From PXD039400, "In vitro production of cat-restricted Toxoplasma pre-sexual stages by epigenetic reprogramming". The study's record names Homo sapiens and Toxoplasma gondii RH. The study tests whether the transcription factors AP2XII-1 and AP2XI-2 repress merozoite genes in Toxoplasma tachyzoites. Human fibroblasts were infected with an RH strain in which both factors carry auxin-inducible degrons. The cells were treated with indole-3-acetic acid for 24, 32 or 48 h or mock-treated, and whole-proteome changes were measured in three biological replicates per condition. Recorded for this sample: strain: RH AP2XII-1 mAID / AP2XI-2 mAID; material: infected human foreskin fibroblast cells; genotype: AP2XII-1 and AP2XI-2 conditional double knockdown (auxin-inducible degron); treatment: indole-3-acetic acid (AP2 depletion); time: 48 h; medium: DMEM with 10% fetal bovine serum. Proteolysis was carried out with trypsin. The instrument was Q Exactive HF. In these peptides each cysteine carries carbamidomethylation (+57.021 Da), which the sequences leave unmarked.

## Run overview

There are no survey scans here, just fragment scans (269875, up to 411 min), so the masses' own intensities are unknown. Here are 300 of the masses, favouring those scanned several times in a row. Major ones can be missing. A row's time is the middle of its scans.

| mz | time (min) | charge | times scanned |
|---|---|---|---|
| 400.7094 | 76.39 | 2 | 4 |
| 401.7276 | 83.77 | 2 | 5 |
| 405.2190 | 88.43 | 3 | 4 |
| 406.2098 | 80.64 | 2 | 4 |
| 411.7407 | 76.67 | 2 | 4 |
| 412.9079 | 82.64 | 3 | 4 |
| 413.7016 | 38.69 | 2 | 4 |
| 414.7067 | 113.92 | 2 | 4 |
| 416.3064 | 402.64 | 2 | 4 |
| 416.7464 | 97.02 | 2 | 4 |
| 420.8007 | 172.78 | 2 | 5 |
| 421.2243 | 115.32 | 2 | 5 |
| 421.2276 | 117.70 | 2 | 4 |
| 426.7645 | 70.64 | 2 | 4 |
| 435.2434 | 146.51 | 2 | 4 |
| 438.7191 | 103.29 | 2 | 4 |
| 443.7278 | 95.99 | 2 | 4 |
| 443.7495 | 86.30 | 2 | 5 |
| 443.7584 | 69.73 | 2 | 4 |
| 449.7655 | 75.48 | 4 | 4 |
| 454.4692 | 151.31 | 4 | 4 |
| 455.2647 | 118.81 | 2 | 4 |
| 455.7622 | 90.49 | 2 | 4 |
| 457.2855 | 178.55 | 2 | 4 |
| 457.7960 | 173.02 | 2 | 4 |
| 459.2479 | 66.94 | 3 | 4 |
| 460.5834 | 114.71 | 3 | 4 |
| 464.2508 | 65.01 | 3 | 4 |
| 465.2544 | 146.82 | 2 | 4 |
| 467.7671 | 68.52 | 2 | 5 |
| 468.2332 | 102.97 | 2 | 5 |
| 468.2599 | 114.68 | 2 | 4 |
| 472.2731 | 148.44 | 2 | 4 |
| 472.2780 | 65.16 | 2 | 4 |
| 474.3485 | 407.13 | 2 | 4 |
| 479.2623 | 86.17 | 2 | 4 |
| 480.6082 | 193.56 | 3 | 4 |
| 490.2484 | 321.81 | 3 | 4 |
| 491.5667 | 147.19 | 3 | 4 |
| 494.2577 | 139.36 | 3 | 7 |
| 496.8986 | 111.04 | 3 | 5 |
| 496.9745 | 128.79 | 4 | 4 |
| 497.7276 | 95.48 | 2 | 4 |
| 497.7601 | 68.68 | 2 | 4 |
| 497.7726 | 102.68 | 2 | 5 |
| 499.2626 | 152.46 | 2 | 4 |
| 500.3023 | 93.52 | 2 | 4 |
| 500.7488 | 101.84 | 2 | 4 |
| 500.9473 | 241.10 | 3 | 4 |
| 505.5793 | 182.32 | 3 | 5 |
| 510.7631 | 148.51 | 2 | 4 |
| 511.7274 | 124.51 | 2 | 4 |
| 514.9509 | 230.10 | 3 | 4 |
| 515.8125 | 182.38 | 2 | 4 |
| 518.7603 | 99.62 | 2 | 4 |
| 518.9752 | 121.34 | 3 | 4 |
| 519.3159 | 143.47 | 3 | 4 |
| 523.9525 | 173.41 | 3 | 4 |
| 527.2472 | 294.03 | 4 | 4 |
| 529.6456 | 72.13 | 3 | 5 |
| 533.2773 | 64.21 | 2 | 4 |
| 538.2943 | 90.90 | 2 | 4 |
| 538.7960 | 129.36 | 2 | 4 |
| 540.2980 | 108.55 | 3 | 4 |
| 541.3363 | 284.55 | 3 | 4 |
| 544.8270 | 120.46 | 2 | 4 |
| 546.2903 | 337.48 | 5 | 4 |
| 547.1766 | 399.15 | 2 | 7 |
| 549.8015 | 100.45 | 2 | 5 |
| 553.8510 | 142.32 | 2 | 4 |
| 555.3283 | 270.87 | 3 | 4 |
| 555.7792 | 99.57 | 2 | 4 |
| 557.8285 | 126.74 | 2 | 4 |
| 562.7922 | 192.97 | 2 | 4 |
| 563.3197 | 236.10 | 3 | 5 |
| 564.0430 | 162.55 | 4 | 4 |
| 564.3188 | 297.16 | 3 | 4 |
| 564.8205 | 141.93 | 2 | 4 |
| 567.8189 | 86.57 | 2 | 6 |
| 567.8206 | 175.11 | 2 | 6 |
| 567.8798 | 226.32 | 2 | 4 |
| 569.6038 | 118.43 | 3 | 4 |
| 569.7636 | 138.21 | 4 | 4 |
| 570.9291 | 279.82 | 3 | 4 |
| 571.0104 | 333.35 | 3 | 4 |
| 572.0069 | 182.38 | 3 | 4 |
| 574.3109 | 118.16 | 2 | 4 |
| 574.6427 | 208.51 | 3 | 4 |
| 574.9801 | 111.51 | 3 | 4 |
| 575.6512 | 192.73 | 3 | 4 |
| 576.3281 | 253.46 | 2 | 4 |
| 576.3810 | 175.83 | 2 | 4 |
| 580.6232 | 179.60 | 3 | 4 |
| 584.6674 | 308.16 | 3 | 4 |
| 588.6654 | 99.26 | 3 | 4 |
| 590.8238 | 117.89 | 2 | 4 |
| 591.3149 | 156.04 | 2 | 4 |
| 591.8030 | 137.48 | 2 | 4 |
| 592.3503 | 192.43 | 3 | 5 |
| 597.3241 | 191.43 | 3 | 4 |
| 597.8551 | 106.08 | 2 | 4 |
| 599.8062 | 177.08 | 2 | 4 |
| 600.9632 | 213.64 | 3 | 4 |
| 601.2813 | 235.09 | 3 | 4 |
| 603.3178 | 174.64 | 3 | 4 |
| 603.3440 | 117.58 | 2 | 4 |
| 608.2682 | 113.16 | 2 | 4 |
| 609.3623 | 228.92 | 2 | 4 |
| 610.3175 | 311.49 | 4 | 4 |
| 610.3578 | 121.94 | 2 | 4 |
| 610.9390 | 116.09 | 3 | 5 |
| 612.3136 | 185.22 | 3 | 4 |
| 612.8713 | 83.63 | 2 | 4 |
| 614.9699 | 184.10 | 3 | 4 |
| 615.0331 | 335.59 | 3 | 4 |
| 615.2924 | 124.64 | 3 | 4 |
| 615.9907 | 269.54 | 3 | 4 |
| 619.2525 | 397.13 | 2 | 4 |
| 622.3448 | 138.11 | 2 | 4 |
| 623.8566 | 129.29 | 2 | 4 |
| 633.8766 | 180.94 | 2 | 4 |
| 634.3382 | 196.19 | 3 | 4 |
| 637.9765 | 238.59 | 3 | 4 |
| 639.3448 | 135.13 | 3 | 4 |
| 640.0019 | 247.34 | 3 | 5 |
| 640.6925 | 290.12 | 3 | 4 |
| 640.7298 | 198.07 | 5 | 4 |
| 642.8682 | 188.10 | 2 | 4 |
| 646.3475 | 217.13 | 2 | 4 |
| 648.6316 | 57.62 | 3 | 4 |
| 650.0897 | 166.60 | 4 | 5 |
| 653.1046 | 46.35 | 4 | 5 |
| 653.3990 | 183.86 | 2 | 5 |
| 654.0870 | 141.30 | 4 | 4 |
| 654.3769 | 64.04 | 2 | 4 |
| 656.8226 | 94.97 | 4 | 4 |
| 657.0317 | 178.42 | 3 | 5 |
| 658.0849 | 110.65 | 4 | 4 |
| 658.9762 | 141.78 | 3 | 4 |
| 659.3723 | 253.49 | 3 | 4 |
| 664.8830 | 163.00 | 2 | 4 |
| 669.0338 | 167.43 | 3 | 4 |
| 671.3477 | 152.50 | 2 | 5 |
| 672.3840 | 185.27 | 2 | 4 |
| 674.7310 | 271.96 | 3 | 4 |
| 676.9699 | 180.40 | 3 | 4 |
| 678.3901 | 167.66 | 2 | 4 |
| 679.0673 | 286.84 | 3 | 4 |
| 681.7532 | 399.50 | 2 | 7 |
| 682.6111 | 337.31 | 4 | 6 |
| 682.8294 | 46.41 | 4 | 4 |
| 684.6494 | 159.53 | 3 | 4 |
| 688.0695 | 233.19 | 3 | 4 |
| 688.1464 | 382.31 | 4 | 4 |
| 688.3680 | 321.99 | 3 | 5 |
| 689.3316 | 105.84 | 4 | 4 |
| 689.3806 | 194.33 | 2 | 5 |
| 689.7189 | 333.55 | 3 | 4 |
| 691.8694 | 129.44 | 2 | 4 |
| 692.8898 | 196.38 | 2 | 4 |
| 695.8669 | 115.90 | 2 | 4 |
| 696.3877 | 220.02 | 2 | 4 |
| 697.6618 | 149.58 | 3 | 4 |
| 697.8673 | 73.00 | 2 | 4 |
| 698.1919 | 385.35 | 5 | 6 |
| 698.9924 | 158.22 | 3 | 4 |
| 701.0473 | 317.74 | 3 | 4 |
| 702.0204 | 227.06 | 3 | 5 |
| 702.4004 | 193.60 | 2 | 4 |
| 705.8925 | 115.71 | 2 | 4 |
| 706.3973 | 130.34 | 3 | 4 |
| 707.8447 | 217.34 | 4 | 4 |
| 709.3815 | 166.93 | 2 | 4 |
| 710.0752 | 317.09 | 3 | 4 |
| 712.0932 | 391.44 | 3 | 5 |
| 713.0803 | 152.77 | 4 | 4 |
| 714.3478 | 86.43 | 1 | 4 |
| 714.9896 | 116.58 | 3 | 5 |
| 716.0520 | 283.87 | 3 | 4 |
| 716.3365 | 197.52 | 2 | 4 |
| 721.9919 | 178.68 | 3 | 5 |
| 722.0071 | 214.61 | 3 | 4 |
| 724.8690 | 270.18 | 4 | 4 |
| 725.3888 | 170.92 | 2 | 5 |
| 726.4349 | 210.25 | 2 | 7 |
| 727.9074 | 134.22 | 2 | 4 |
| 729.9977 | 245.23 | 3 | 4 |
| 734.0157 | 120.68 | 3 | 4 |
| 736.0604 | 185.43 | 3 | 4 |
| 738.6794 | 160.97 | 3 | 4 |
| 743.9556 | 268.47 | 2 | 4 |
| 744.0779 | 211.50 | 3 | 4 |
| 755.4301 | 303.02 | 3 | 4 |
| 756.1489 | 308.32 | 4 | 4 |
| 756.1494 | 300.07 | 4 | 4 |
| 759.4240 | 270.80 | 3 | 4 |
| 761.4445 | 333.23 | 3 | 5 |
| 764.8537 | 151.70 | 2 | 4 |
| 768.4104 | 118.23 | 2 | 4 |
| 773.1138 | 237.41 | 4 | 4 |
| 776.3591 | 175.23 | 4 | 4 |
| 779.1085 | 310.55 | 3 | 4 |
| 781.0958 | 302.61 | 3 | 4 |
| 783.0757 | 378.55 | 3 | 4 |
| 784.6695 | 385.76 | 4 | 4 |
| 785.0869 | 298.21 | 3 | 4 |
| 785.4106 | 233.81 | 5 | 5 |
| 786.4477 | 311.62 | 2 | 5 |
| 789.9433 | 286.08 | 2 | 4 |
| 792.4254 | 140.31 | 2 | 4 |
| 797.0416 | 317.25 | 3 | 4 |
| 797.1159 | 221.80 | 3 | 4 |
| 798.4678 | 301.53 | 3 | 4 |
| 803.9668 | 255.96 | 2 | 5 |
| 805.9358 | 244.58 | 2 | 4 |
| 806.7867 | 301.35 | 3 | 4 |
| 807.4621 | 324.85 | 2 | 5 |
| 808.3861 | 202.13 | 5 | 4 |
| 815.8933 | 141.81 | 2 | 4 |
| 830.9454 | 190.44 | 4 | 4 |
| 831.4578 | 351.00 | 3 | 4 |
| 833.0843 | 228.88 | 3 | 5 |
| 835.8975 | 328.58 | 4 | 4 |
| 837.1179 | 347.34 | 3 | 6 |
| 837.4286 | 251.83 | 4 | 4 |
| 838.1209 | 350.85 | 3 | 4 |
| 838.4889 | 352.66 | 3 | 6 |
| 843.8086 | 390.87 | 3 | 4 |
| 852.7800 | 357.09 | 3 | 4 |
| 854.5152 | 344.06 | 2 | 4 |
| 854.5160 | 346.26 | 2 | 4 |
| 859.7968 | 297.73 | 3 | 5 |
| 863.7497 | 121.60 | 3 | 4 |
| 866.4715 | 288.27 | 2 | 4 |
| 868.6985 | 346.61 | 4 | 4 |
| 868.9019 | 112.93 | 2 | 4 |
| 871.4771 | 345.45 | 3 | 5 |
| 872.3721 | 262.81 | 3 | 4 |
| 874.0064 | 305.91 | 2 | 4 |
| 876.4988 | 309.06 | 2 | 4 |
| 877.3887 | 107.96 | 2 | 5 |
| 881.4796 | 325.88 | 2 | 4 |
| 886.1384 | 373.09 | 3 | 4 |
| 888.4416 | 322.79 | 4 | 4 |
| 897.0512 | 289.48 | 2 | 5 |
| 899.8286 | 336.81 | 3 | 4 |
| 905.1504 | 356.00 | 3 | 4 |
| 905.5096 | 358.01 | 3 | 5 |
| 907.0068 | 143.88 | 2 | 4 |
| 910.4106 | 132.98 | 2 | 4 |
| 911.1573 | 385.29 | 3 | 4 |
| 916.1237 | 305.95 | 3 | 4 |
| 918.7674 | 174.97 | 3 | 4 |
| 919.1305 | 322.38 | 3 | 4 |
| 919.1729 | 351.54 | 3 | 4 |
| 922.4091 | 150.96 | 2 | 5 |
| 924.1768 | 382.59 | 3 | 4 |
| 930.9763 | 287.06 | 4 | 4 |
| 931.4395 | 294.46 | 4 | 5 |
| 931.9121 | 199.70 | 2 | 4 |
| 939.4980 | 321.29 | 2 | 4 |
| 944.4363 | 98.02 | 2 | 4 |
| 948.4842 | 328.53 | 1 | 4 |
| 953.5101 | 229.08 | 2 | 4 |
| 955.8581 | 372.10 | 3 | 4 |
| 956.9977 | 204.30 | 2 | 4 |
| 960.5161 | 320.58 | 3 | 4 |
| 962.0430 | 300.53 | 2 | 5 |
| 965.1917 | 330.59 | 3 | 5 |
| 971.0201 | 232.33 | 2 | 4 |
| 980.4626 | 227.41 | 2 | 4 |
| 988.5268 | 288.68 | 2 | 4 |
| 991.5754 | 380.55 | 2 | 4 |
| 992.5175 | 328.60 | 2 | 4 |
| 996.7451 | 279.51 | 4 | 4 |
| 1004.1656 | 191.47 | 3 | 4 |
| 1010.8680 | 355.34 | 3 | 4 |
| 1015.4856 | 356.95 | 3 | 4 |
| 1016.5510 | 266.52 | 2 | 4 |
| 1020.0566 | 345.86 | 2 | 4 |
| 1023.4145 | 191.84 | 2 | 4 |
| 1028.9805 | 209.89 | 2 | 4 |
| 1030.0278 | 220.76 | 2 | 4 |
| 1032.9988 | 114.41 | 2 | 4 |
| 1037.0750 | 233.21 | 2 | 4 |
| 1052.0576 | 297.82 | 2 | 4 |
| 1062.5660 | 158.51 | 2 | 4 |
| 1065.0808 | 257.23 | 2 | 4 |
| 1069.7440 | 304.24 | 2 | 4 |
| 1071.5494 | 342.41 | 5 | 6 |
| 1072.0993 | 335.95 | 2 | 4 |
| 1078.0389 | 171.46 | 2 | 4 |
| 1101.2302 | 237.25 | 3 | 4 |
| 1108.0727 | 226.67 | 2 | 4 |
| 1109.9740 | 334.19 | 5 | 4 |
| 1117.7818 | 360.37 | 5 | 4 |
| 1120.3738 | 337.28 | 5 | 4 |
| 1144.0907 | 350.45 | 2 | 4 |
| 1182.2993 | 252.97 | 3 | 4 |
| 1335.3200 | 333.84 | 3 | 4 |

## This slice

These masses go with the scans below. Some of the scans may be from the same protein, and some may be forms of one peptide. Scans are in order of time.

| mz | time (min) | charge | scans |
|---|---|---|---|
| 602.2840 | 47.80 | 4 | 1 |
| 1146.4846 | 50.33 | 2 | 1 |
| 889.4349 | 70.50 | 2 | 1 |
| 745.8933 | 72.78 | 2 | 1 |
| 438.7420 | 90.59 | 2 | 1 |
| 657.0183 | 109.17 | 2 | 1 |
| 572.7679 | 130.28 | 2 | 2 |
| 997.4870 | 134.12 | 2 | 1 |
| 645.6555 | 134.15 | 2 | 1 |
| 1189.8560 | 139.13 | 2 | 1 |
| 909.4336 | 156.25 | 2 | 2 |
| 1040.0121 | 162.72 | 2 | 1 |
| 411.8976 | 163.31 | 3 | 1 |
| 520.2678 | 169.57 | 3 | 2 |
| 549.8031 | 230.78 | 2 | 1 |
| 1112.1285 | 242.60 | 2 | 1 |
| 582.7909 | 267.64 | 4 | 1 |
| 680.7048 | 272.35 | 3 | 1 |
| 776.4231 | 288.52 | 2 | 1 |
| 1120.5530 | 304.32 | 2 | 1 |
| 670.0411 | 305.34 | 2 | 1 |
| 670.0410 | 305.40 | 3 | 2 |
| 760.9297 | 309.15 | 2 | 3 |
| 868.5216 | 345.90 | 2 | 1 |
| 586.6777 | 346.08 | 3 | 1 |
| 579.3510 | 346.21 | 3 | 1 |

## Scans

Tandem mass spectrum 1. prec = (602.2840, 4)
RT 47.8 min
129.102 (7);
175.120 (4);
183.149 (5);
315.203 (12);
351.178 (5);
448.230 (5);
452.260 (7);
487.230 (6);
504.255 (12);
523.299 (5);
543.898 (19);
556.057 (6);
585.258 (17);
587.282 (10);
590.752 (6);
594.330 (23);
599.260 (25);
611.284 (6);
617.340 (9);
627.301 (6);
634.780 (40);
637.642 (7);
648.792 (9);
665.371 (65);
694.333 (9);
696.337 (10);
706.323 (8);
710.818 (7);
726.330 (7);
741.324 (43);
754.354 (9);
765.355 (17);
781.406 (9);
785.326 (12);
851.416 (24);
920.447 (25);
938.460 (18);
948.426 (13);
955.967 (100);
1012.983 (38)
Proposed peptides:
* APSASEASSGHSQAVDCVAAAHPAK - fairly confident
Source protein: General transcription factor IIE polypeptide 1 GTF2E1 (TGRH88_075330, A0A7J6K4W6, Toxoplasma gondii)
Peaks accounted for: 129.102 = y1-H2O, 315.203 = y3, 351.178 = int. AAAH, 452.260 = y4, 523.299 = y5, 590.752 = b13-NH3 2+, 594.330 = y6, 599.260 = b13 2+, 634.780 = b14 2+, 665.371 = y7

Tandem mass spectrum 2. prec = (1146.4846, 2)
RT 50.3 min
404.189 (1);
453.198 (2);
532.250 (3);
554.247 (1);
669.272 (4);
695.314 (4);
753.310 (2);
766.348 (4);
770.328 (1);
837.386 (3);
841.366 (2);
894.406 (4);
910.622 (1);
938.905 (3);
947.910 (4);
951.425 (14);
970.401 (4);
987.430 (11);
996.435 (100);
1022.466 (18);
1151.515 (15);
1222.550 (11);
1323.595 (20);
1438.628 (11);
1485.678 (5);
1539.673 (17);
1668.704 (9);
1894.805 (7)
Proposed peptides:
* GGGEPPEETDTAEAGGAAYGAGGDR - confident
Source protein: Uncharacterized protein (TGVEG_295650, A0A125YFC6, Toxoplasma gondii)
Peaks accounted for: 404.189 = y4, 453.198 = int. EPPE, 532.250 = y6, 554.247 = int. PPEET, 669.272 = int. PPEETD, 695.314 = y7, 753.310 = b8, 766.348 = y8, 770.328 = y17 2+, 837.386 = y9, 894.406 = y10, 938.905 = y20-H2O 2+, 947.910 = y20 2+, 951.425 = y11, 987.430 = y21-H2O 2+, 996.435 = y21 2+, 1022.466 = y12, 1151.515 = y13, 1222.550 = y14, 1323.595 = y15, 1438.628 = y16, 1539.673 = y17, 1668.704 = y18, 1894.805 = y20

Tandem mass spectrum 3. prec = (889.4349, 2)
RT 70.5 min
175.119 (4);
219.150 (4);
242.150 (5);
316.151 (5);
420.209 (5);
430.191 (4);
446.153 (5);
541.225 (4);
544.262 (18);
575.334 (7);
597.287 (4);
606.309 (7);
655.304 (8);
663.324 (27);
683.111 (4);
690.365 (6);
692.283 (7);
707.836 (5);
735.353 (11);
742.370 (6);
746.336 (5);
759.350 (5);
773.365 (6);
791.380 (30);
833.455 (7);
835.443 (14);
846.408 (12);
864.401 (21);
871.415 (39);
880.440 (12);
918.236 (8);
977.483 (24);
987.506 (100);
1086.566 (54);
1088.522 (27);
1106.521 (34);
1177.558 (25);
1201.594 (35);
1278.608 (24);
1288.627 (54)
Proposed peptides:
* FVDQSDVVPGASCVAAR - fairly confident
Source protein: Uncharacterized protein (TGVEG_295650, A0A125YFC6, Toxoplasma gondii)
Peaks accounted for: 175.119 = y1, 219.150 = a2, 242.150 = int. VAA, 430.191 = int. VDQS, 446.153 = int. DQSD, 663.324 = y6, 692.283 = b6, 773.365 = y8-H2O, 791.380 = y8, 871.415 = y9-NH3, 987.506 = y10, 1086.566 = y11, 1201.594 = y12, 1288.627 = y13

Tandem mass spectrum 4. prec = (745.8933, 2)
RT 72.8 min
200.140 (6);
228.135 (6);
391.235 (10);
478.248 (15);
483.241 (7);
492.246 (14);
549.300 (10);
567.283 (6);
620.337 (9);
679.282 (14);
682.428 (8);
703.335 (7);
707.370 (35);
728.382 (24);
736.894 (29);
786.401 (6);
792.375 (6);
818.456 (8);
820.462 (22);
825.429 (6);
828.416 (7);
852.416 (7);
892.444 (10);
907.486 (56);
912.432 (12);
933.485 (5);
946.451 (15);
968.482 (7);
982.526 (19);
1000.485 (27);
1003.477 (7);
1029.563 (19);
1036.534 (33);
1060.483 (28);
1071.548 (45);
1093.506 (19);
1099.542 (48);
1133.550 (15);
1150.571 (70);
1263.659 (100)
Proposed peptides:
* QVLNESLSASSLSR - confident
Source protein: Uncharacterized protein (TGVEG_295650, A0A125YFC6, Toxoplasma gondii)
Peaks accounted for: 200.140 = a2, 228.135 = b2, 549.300 = y5, 567.283 = b5-NH3, 620.337 = y6, 707.370 = y7, 736.894 = parent-H2O 2+, 820.462 = y8, 907.486 = y9, 1036.534 = y10, 1133.550 = y11-NH3, 1150.571 = y11, 1263.659 = y12

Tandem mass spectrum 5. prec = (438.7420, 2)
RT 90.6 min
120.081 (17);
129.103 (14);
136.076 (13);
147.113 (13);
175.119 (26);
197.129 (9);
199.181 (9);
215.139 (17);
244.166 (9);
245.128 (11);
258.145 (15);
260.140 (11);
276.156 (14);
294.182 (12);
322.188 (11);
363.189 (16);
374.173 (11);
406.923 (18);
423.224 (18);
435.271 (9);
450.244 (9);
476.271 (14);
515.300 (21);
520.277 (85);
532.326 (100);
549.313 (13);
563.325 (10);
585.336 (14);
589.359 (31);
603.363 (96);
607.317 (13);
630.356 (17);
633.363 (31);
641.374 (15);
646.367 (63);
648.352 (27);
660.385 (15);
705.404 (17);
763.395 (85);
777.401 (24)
Proposed peptides:
* LCAPLFR - fairly confident
* VMNPLFR - doubtful
More than one sequence is compatible with the scan.
Source protein: Sterol O-acyltransferase 1 (SOAT1, P35610, Homo sapiens)
Peaks accounted for, taking the likeliest candidate: 120.081 = imm. F, 175.119 = y1, 322.188 = y2, 435.271 = y3, 515.300 = y4-NH3, 532.326 = y4, 603.363 = y5, 763.395 = y6

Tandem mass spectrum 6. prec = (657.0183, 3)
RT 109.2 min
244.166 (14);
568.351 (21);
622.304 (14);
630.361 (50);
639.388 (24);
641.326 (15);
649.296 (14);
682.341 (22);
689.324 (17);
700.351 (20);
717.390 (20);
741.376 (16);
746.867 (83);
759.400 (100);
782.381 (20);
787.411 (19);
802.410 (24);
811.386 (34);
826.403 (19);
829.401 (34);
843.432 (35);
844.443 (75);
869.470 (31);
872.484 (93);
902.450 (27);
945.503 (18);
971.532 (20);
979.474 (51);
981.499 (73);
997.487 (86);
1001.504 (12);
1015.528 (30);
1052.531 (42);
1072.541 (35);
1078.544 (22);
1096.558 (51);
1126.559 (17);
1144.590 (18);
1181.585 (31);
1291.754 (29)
Proposed peptides: not identified

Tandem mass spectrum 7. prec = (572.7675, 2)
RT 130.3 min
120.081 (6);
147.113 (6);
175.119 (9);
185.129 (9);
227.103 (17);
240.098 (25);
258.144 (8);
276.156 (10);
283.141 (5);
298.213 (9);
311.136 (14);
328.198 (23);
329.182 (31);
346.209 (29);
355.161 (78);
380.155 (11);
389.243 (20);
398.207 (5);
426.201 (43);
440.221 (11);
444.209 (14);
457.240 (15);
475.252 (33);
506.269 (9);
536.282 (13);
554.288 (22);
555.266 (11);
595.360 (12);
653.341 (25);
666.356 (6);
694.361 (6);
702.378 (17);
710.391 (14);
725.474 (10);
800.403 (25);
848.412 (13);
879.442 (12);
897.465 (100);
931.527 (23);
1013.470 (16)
Proposed peptides:
* SCPFFFPSR - confident
Source protein: Uncharacterized protein (TGVEG_295650, A0A125YFC6, Toxoplasma gondii)
Peaks accounted for: 120.081 = imm. F, 175.119 = y1, 506.269 = y4, 653.341 = y5, 800.403 = y6, 879.442 = y7-H2O, 897.465 = y7

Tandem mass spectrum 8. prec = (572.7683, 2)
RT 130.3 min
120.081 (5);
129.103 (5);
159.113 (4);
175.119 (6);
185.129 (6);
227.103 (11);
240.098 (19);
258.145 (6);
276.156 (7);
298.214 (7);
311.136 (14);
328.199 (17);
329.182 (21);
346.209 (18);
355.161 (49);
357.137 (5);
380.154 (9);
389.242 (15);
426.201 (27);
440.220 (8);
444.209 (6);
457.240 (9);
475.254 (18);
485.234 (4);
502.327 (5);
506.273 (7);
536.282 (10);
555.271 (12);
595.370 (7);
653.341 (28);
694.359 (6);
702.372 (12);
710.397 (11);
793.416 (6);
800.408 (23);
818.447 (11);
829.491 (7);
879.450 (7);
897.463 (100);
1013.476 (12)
The same precursor as scan 7 and at about the same time. The peaks in common include that scan's y1, y4, y5, y6 and y7.
Proposed peptides:
* SCPFFFPSR - confident
Source protein: Uncharacterized protein (TGVEG_295650, A0A125YFC6, Toxoplasma gondii)
Peaks accounted for: 120.081 = imm. F, 175.119 = y1, 506.273 = y4, 653.341 = y5, 800.408 = y6, 879.450 = y7-H2O, 897.463 = y7

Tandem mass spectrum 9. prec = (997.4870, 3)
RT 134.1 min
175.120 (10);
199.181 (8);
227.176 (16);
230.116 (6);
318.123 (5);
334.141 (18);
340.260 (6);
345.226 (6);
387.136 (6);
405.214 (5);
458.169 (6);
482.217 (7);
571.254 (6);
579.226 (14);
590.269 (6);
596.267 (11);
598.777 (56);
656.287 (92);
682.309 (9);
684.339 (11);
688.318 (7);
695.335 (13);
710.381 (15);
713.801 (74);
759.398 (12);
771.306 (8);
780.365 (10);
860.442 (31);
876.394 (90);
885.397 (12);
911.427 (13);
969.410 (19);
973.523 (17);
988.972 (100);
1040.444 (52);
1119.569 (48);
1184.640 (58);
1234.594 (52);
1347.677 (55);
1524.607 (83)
Proposed peptides: unassigned

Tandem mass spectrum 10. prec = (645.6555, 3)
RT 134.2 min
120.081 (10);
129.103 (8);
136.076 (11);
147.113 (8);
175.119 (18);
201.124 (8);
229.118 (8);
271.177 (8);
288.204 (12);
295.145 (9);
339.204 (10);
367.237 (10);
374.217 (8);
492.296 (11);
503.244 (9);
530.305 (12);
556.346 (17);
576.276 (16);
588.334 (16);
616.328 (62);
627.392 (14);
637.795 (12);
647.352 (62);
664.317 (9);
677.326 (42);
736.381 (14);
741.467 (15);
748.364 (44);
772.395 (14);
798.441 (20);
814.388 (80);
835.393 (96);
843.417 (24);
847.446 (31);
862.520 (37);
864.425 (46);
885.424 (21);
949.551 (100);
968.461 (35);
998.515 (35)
Proposed peptides:
* HFAFLPEGSLSATSDQAR via the M+1 peak - fairly confident
Source protein: Transmembrane protein (TGVEG_289150, V4ZEU4, Toxoplasma gondii)
Peaks accounted for: 120.081 = imm. F, 175.119 = y1, 374.217 = y3, 503.244 = b4, 576.276 = y5, 588.334 = a5, 616.328 = b5, 677.326 = y6, 748.364 = y7, 835.393 = y8, 968.461 = b9-H2O

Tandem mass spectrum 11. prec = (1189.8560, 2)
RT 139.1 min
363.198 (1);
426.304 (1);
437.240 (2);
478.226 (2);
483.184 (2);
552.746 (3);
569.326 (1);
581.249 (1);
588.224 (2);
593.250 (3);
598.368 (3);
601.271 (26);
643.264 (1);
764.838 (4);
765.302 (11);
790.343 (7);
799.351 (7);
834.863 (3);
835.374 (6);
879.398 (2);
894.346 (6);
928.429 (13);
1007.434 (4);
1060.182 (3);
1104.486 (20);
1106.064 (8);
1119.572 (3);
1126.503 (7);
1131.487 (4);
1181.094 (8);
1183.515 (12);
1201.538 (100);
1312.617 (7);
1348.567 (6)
Proposed peptides: unassigned

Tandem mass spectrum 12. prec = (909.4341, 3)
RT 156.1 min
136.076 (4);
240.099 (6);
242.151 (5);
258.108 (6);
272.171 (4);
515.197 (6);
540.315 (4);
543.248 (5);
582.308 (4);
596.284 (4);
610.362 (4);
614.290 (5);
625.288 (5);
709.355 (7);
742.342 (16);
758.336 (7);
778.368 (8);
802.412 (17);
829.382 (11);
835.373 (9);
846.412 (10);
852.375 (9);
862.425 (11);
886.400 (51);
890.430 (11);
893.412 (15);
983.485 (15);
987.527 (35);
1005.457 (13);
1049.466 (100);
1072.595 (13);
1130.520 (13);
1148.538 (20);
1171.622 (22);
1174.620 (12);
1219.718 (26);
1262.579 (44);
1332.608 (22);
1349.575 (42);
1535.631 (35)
Proposed peptides: unassigned
Several fragments fit a peptide of similar m/z: EQINQLTSYIDASNVYGSTEHEAR, 3+, precursor 909.10. Ions: 258.108 = b2, 829.382 = y7, 886.400 = y8, 1049.466 = y9, 1148.538 = y10, 1262.579 = y11

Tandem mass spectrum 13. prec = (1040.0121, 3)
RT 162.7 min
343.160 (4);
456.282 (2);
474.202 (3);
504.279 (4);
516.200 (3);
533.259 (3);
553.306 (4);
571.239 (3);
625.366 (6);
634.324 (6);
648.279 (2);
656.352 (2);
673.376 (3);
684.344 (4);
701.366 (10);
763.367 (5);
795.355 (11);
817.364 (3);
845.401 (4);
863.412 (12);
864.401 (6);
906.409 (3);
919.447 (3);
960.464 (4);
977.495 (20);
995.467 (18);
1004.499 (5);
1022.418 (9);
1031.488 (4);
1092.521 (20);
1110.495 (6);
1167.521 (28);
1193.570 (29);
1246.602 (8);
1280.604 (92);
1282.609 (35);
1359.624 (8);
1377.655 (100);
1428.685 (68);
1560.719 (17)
Proposed peptides: no peptide assigned

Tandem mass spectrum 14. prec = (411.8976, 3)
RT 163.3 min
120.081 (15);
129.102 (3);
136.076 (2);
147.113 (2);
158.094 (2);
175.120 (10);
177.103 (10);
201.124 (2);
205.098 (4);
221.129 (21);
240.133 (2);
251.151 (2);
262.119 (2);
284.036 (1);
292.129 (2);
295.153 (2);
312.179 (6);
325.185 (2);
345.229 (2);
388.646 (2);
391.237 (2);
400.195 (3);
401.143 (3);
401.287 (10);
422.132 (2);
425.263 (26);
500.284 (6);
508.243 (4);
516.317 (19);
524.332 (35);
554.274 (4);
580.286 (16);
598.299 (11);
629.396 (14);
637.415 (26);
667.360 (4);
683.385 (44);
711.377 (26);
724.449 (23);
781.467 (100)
Proposed peptides:
* TFGFGSLVLHR - confident
Source protein: Transmembrane protein (TGVEG_289150, V4ZEU4, Toxoplasma gondii)
Peaks accounted for: 120.081 = imm. F, 158.094 = y1-NH3, 175.120 = y1, 177.103 = int. FG-CO, 201.124 = int. SL, 205.098 = int. FG, 221.129 = a2, 251.151 = int. LH, 262.119 = int. GFG, 292.129 = int. FGS, 295.153 = y2-NH3, 312.179 = y2, 391.237 = y7 2+, 425.263 = y3, 524.332 = y4, 637.415 = y5, 724.449 = y6, 781.467 = y7

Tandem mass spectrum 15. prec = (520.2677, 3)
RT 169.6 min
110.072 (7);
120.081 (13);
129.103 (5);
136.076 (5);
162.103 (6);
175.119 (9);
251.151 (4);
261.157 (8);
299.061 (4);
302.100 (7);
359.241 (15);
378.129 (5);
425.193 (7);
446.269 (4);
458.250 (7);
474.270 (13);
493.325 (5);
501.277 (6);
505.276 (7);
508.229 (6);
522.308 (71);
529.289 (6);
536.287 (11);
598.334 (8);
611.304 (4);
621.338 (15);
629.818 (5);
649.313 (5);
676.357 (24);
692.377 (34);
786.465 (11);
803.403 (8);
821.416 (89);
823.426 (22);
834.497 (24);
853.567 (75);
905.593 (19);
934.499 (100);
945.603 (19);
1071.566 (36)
Proposed peptides:
* AQTWHLEAFDLAR via the M+1 peak - confident
Source protein: Uncharacterized protein (TGVEG_295650, A0A125YFC6, Toxoplasma gondii)
Peaks accounted for: 110.072 = imm. H, 120.081 = imm. F, 175.119 = y1, 251.151 = int. HL, 359.241 = y3, 425.193 = b7-NH3 2+, 474.270 = y4, 536.287 = y9 2+, 621.338 = y5, 692.377 = y6, 803.403 = y7-H2O, 821.416 = y7, 934.499 = y8, 1071.566 = y9

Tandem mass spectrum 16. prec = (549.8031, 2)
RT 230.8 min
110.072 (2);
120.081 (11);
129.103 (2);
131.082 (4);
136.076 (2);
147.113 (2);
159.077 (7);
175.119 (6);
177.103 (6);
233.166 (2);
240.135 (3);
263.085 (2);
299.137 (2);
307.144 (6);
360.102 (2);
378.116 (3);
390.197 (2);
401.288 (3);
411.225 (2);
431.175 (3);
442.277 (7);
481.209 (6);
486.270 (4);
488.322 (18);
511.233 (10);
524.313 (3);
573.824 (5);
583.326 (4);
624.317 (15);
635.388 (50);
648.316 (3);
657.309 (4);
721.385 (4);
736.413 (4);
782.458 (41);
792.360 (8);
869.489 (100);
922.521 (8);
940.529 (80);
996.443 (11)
Proposed peptides:
* SAASFFSLLR - confident
Source protein: Aldo/keto reductase family oxidoreductase,putative (BN1205_021270, B6KDS0, Toxoplasma gondii)
Peaks accounted for: 120.081 = imm. F, 131.082 = a2, 159.077 = b2, 175.119 = y1, 299.137 = b4-H2O, 401.288 = y3, 488.322 = y4, 635.388 = y5, 782.458 = y6, 869.489 = y7, 922.521 = y8-H2O, 940.529 = y8

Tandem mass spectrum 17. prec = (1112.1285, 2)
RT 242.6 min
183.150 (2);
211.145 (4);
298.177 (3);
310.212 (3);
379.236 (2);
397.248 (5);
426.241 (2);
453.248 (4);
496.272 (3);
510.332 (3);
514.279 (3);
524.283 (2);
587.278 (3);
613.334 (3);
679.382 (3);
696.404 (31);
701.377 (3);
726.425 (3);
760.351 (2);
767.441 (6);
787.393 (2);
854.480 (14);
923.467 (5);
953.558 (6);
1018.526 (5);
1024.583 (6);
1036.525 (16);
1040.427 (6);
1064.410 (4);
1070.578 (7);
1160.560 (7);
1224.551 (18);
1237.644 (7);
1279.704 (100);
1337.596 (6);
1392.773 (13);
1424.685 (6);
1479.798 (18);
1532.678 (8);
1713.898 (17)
Proposed peptides:
* LSPLVSFSLPSAAVSAPNQLPK - fairly confident
Source protein: Uncharacterized protein (TGVEG_295650, A0A125YFC6, Toxoplasma gondii)
Peaks accounted for: 183.150 = int. PL-CO, 211.145 = int. PL, 298.177 = b3, 310.212 = int. PLV, 397.248 = int. SPLV, 453.248 = int. PNQL, 510.332 = b5, 679.382 = y6-NH3, 696.404 = y6, 726.425 = b7-H2O, 767.441 = y7, 854.480 = y8, 953.558 = y9, 1024.583 = y10, 1279.704 = y13, 1392.773 = y14, 1479.798 = y15, 1713.898 = y17

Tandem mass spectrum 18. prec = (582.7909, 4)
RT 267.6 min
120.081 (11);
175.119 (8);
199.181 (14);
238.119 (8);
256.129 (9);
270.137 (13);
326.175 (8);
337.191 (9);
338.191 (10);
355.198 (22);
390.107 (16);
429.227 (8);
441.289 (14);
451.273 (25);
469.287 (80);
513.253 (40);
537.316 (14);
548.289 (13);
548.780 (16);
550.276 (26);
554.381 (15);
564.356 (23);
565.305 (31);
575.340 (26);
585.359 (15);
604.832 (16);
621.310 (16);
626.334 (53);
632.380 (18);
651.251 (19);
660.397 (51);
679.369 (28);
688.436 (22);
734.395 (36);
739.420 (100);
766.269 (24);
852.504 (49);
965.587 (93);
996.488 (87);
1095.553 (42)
Proposed peptides:
* LFCDDDQIIIVDFLAHHEK - fairly confident
Source protein: General transcription factor IIE polypeptide 1 GTF2E1 (TGRH88_075330, A0A7J6K4W6, Toxoplasma gondii)
Peaks accounted for: 120.081 = imm. F, 548.289 = y9 2+, 550.276 = y4, 604.832 = y10 2+, 621.310 = y5, 651.251 = b5, 734.395 = y6, 766.269 = b6, 996.488 = y8, 1095.553 = y9

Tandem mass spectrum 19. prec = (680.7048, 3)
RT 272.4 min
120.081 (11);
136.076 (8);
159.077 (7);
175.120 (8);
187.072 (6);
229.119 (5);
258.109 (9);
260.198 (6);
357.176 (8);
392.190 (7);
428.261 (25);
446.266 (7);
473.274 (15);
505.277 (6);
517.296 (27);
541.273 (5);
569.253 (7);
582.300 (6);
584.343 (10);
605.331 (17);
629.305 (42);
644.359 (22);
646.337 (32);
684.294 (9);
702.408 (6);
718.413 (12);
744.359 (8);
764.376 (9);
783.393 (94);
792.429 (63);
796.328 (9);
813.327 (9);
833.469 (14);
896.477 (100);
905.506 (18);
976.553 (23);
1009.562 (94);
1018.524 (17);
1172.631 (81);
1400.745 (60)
Proposed peptides:
* LGVEQLDLYLIHW(+31.99)PGVR - fairly confident
Source protein: Aldo/keto reductase family oxidoreductase,putative (BN1205_021270, B6KDS0, Toxoplasma gondii)
Peaks accounted for: 136.076 = imm. Y, 175.120 = y1, 229.119 = int. VE, 258.109 = int. EQ, 357.176 = int. VEQ, 428.261 = y4, 505.277 = y8 2+, 629.305 = y5-NH3, 646.337 = y5, 783.393 = y6, 896.477 = y7, 1009.562 = y8, 1172.631 = y9, 1400.745 = y11

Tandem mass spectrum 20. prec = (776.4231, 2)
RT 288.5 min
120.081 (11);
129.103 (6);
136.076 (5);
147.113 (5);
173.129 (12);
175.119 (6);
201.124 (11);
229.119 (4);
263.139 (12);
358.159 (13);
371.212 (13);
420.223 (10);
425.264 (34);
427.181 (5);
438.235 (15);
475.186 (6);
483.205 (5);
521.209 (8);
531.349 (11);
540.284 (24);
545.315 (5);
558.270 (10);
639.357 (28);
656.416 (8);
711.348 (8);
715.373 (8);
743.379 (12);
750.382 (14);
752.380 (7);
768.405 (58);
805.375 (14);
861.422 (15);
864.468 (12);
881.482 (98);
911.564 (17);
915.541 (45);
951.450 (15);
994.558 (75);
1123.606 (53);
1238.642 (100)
Proposed peptides:
* SLLDELLEVDHIR - confident
Source protein: Sterol O-acyltransferase 1 (SOAT1, P35610, Homo sapiens)
Peaks accounted for: 173.129 = a2, 175.119 = y1, 201.124 = b2, 229.119 = int. LD, 358.159 = int. LDE, 425.264 = y3, 540.284 = y4, 558.270 = b5, 639.357 = y5, 750.382 = y6-H2O, 768.405 = y6, 864.468 = y7-NH3, 881.482 = y7, 994.558 = y8, 1123.606 = y9, 1238.642 = y10

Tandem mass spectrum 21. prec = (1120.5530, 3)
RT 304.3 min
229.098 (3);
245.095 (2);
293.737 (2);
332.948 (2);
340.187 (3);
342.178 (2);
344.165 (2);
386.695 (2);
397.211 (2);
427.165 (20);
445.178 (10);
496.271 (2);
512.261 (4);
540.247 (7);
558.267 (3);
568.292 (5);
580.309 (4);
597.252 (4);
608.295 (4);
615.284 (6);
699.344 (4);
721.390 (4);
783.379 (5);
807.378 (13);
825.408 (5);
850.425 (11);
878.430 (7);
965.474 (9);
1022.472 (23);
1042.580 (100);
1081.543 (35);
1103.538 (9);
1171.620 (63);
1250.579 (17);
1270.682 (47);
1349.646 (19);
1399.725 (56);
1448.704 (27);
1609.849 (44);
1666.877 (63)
Proposed peptides:
* HLEDLLEDGVEVVPM(+15.99)VNQIEFQPLCFDR via the M+2 peak - fairly confident
Source protein: Aldo/keto reductase family oxidoreductase,putative (BN1205_021270, B6KDS0, Toxoplasma gondii)
Peaks accounted for: 342.178 = int. VNQ, 580.309 = a5, 597.252 = y4, 608.295 = b5, 699.344 = int. PM(+15.99)VNQI, 721.390 = b6, 807.378 = y6, 850.425 = b7, 965.474 = b8, 1022.472 = b9, 1103.538 = b10-H2O, 1250.579 = b11, 1349.646 = b12, 1448.704 = b13

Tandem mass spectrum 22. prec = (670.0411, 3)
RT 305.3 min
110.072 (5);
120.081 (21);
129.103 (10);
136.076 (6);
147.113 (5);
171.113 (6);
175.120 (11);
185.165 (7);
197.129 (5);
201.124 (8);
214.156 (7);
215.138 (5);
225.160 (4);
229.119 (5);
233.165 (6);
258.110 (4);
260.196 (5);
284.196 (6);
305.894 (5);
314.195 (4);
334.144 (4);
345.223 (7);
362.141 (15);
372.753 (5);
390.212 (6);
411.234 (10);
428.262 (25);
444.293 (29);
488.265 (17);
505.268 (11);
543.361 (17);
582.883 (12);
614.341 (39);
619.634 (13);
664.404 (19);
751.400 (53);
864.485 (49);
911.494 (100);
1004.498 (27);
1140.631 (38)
Against scan 19, the neutral mass is about 31.99 Da lighter. Shared peaks include scan 19's y1 and y4. Shifted by that mass: scan 19's y5 to 614.341, y6 to 751.400, y7 to 864.485, y9 to 1140.631.
Proposed peptides:
* LGVEQLDLYLIHWPGVR - fairly confident
Source protein: Aldo/keto reductase family oxidoreductase,putative (BN1205_021270, B6KDS0, Toxoplasma gondii)
Peaks accounted for: 110.072 = imm. H, 136.076 = imm. Y, 171.113 = b2, 175.120 = y1, 411.234 = y4-NH3, 428.262 = y4, 505.268 = int. LDLY, 614.341 = y5, 751.400 = y6, 864.485 = y7, 1140.631 = y9

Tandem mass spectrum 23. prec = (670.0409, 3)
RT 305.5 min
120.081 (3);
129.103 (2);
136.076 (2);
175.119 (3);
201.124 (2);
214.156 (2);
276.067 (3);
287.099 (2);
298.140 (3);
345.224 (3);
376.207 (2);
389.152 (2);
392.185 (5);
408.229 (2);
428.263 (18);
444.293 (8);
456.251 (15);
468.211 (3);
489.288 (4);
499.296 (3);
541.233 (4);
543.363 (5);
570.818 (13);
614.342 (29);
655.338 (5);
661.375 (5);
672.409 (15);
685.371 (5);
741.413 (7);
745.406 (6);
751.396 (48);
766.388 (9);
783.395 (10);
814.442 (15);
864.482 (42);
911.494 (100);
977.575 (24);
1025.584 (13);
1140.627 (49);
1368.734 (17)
Same precursor as scan 22 and at about the same time. The peaks in common include that scan's y1, y4, y5, y6, y7 and y9.
Proposed peptides:
* LGVEQLDLYLIHWPGVR - confident
Source protein: Aldo/keto reductase family oxidoreductase,putative (BN1205_021270, B6KDS0, Toxoplasma gondii)
Peaks accounted for: 136.076 = imm. Y, 175.119 = y1, 376.207 = y6 2+, 428.263 = y4, 489.288 = y8 2+, 570.818 = y9 2+, 614.342 = y5, 741.413 = y12 2+, 751.396 = y6, 864.482 = y7, 977.575 = y8, 1140.627 = y9, 1368.734 = y11

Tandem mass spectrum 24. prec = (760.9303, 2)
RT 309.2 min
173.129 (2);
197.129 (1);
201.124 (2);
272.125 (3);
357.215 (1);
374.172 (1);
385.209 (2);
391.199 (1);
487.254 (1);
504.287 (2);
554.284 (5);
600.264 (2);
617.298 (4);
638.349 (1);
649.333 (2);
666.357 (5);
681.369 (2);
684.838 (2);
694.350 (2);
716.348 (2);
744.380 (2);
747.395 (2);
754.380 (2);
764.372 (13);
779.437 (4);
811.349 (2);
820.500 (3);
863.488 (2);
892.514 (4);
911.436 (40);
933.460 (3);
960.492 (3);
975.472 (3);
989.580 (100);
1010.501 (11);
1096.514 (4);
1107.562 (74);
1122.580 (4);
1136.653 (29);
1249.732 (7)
Proposed peptides:
* N(+0.98)GVLFPILGLGTYR - leaning
Source protein: Aldo/keto reductase family oxidoreductase,putative (BN1205_021270, B6KDS0, Toxoplasma gondii), if the peptide is right
Peaks accounted for: 272.125 = b3, 357.215 = a4, 385.209 = b4, 649.333 = y6-NH3, 666.357 = y6, 779.437 = y7, 989.580 = y9, 1136.653 = y10, 1249.732 = y11

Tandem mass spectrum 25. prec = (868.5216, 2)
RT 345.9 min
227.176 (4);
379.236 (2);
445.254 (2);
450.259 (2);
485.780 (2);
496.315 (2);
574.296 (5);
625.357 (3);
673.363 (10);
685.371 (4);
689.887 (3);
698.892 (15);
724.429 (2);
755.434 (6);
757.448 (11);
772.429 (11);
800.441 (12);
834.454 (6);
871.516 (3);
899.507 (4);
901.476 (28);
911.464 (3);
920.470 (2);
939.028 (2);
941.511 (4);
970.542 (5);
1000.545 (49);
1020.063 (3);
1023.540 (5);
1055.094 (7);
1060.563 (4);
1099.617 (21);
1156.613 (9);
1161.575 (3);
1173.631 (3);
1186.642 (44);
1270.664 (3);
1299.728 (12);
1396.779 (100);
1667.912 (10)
Proposed peptides:
* LLLPLSVVEVVEAQAR - confident
Source protein: Uncharacterized protein (TGVEG_295650, A0A125YFC6, Toxoplasma gondii)
Peaks accounted for: 227.176 = b2, 445.254 = y4, 496.315 = int. PLSVV, 574.296 = y5, 625.357 = int. PLSVVE, 673.363 = y6, 689.887 = y13-H2O 2+, 698.892 = y13 2+, 755.434 = y14 2+, 772.429 = y7, 901.476 = y8, 1000.545 = y9, 1099.617 = y10, 1186.642 = y11, 1299.728 = y12, 1396.779 = y13

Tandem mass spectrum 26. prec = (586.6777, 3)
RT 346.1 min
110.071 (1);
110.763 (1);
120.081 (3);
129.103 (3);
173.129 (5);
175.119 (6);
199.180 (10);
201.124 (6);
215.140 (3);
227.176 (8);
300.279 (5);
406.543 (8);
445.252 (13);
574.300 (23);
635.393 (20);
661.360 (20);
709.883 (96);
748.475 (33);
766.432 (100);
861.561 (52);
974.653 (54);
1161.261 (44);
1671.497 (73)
Proposed peptides:
* LLLPLSVVEVVEAQAR, carrying a sodium ion in place of a proton (+21.982 Da) at an undetermined site - tentative
Source protein: Uncharacterized protein (TGVEG_295650, A0A125YFC6, Toxoplasma gondii), if the peptide is right
Peaks accounted for: 173.129 = int. LS-CO, 175.119 = y1, 199.180 = a2, 201.124 = int. LS, 227.176 = b2, 445.252 = y4, 574.300 = y5, 661.360 = y12 2+, 709.883 = y13 2+, 766.432 = y14 2+

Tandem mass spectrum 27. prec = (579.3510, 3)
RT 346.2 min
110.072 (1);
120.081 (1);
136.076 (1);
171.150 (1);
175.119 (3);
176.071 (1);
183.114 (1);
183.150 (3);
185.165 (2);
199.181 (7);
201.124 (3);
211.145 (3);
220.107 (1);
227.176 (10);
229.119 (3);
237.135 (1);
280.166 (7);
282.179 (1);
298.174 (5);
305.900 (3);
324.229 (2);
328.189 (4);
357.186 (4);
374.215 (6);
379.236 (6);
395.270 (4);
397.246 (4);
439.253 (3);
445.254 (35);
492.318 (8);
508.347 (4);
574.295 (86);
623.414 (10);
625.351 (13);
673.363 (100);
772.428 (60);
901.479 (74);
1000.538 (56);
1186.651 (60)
The same neutral mass as scan 25, in a different charge state and at about the same time. Recurring here: scan 25's b2, y4, y5, y6, y7, y8, y9 and y11.
Proposed peptides:
* LLLPLSVVEVVEAQAR - confident
Source protein: Uncharacterized protein (TGVEG_295650, A0A125YFC6, Toxoplasma gondii)
Peaks accounted for: 175.119 = y1, 183.114 = int. LS-H2O, 183.150 = int. LP-CO, 199.181 = a2, 201.124 = int. LS, 211.145 = int. LP, 227.176 = b2, 229.119 = int. VE, 280.166 = int. PLS-H2O, 298.174 = int. PLS, 324.229 = int. LLP, 328.189 = int. VVE, 357.186 = y3-NH3, 374.215 = y3, 397.246 = int. PLSV, 445.254 = y4, 574.295 = y5, 673.363 = y6, 772.428 = y7, 901.479 = y8, 1000.538 = y9, 1186.651 = y11

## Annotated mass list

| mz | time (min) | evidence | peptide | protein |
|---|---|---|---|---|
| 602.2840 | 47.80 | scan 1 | APSASEASSGHSQAVDCVAAAHPAK | General transcription factor IIE polypeptide 1 GTF2E1 (A0A7J6K4W6) |
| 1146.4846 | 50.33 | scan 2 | GGGEPPEETDTAEAGGAAYGAGGDR | Uncharacterized protein (A0A125YFC6) |
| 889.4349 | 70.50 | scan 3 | FVDQSDVVPGASCVAAR | Uncharacterized protein (A0A125YFC6) |
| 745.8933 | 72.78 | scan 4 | QVLNESLSASSLSR | Uncharacterized protein (A0A125YFC6) |
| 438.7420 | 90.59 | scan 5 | LCAPLFR | SOAT1 |
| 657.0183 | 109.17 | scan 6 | unlabelled | - |
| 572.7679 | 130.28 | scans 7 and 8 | SCPFFFPSR | Uncharacterized protein (A0A125YFC6) |
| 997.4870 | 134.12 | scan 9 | unlabelled | - |
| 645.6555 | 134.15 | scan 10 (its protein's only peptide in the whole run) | HFAFLPEGSLSATSDQAR via the M+1 peak | Transmembrane protein (V4ZEU4) (rests on one peptide) |
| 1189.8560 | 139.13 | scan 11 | unlabelled | - |
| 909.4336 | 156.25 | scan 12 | unlabelled | - |
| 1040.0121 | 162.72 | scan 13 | unlabelled | - |
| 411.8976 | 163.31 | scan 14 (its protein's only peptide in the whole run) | TFGFGSLVLHR | Transmembrane protein (V4ZEU4) (rests on one peptide) |
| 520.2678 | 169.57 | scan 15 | AQTWHLEAFDLAR via the M+1 peak | Uncharacterized protein (A0A125YFC6) |
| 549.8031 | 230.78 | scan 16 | SAASFFSLLR | Aldo/keto reductase family oxidoreductase,putative (B6KDS0) |
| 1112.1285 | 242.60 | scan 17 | LSPLVSFSLPSAAVSAPNQLPK | Uncharacterized protein (A0A125YFC6) |
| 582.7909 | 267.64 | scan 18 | LFCDDDQIIIVDFLAHHEK | General transcription factor IIE polypeptide 1 GTF2E1 (A0A7J6K4W6) |
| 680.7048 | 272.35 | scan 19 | LGVEQLDLYLIHW(+31.99)PGVR | Aldo/keto reductase family oxidoreductase,putative (B6KDS0) |
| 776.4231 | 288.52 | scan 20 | SLLDELLEVDHIR | SOAT1 |
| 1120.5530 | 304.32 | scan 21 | HLEDLLEDGVEVVPM(+15.99)VNQIEFQPLCFDR via the M+2 peak | Aldo/keto reductase family oxidoreductase,putative (B6KDS0) |
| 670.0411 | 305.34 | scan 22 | LGVEQLDLYLIHWPGVR | Aldo/keto reductase family oxidoreductase,putative (B6KDS0) |
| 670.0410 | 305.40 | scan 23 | LGVEQLDLYLIHWPGVR | Aldo/keto reductase family oxidoreductase,putative (B6KDS0) |
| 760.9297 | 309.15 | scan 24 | N(+0.98)GVLFPILGLGTYR (uncertain) | Aldo/keto reductase family oxidoreductase,putative (B6KDS0), if the peptide is right |
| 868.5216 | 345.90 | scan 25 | LLLPLSVVEVVEAQAR | Uncharacterized protein (A0A125YFC6) |
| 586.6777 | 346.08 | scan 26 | LLLPLSVVEVVEAQAR with a sodium ion in place of a proton (+21.982 Da); the site is not settled (only a guess) | Uncharacterized protein (A0A125YFC6), if the peptide is right |
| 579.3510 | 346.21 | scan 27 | LLLPLSVVEVVEAQAR | Uncharacterized protein (A0A125YFC6) |

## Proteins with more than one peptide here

- Scans 1 and 18: 2 peptides of General transcription factor IIE polypeptide 1 GTF2E1 (TGRH88_075330, A0A7J6K4W6, Toxoplasma gondii). These scans cover residues 74-92 and 528-552 of its 666 residues.
- Scans 2, 3, 4, 7, 8, 15, 17, 25 and 27: 7 peptides of Uncharacterized protein (TGVEG_295650, A0A125YFC6, Toxoplasma gondii). These scans cover residues 134-150, 214-222, 249-264, 364-385, 435-459, 535-548 and 616-628 of its 683 residues. Scan 26 may belong here too.
- Scans 5 and 20: 2 peptides of Sterol O-acyltransferase 1 (SOAT1, P35610, Homo sapiens). These scans cover residues 127-139 and 344-350 of its 550 residues.
- Scans 10 and 14: 2 peptides of Transmembrane protein (TGVEG_289150, V4ZEU4, Toxoplasma gondii). These scans cover residues 312-329 and 838-848 of its 1002 residues.
- Scans 16, 19, 21, 22 and 23: 3 peptides of Aldo/keto reductase family oxidoreductase,putative (BN1205_021270, B6KDS0, Toxoplasma gondii). These scans cover residues 154-163, 349-365 and 406-433 of its 537 residues. Scan 24 may belong here too.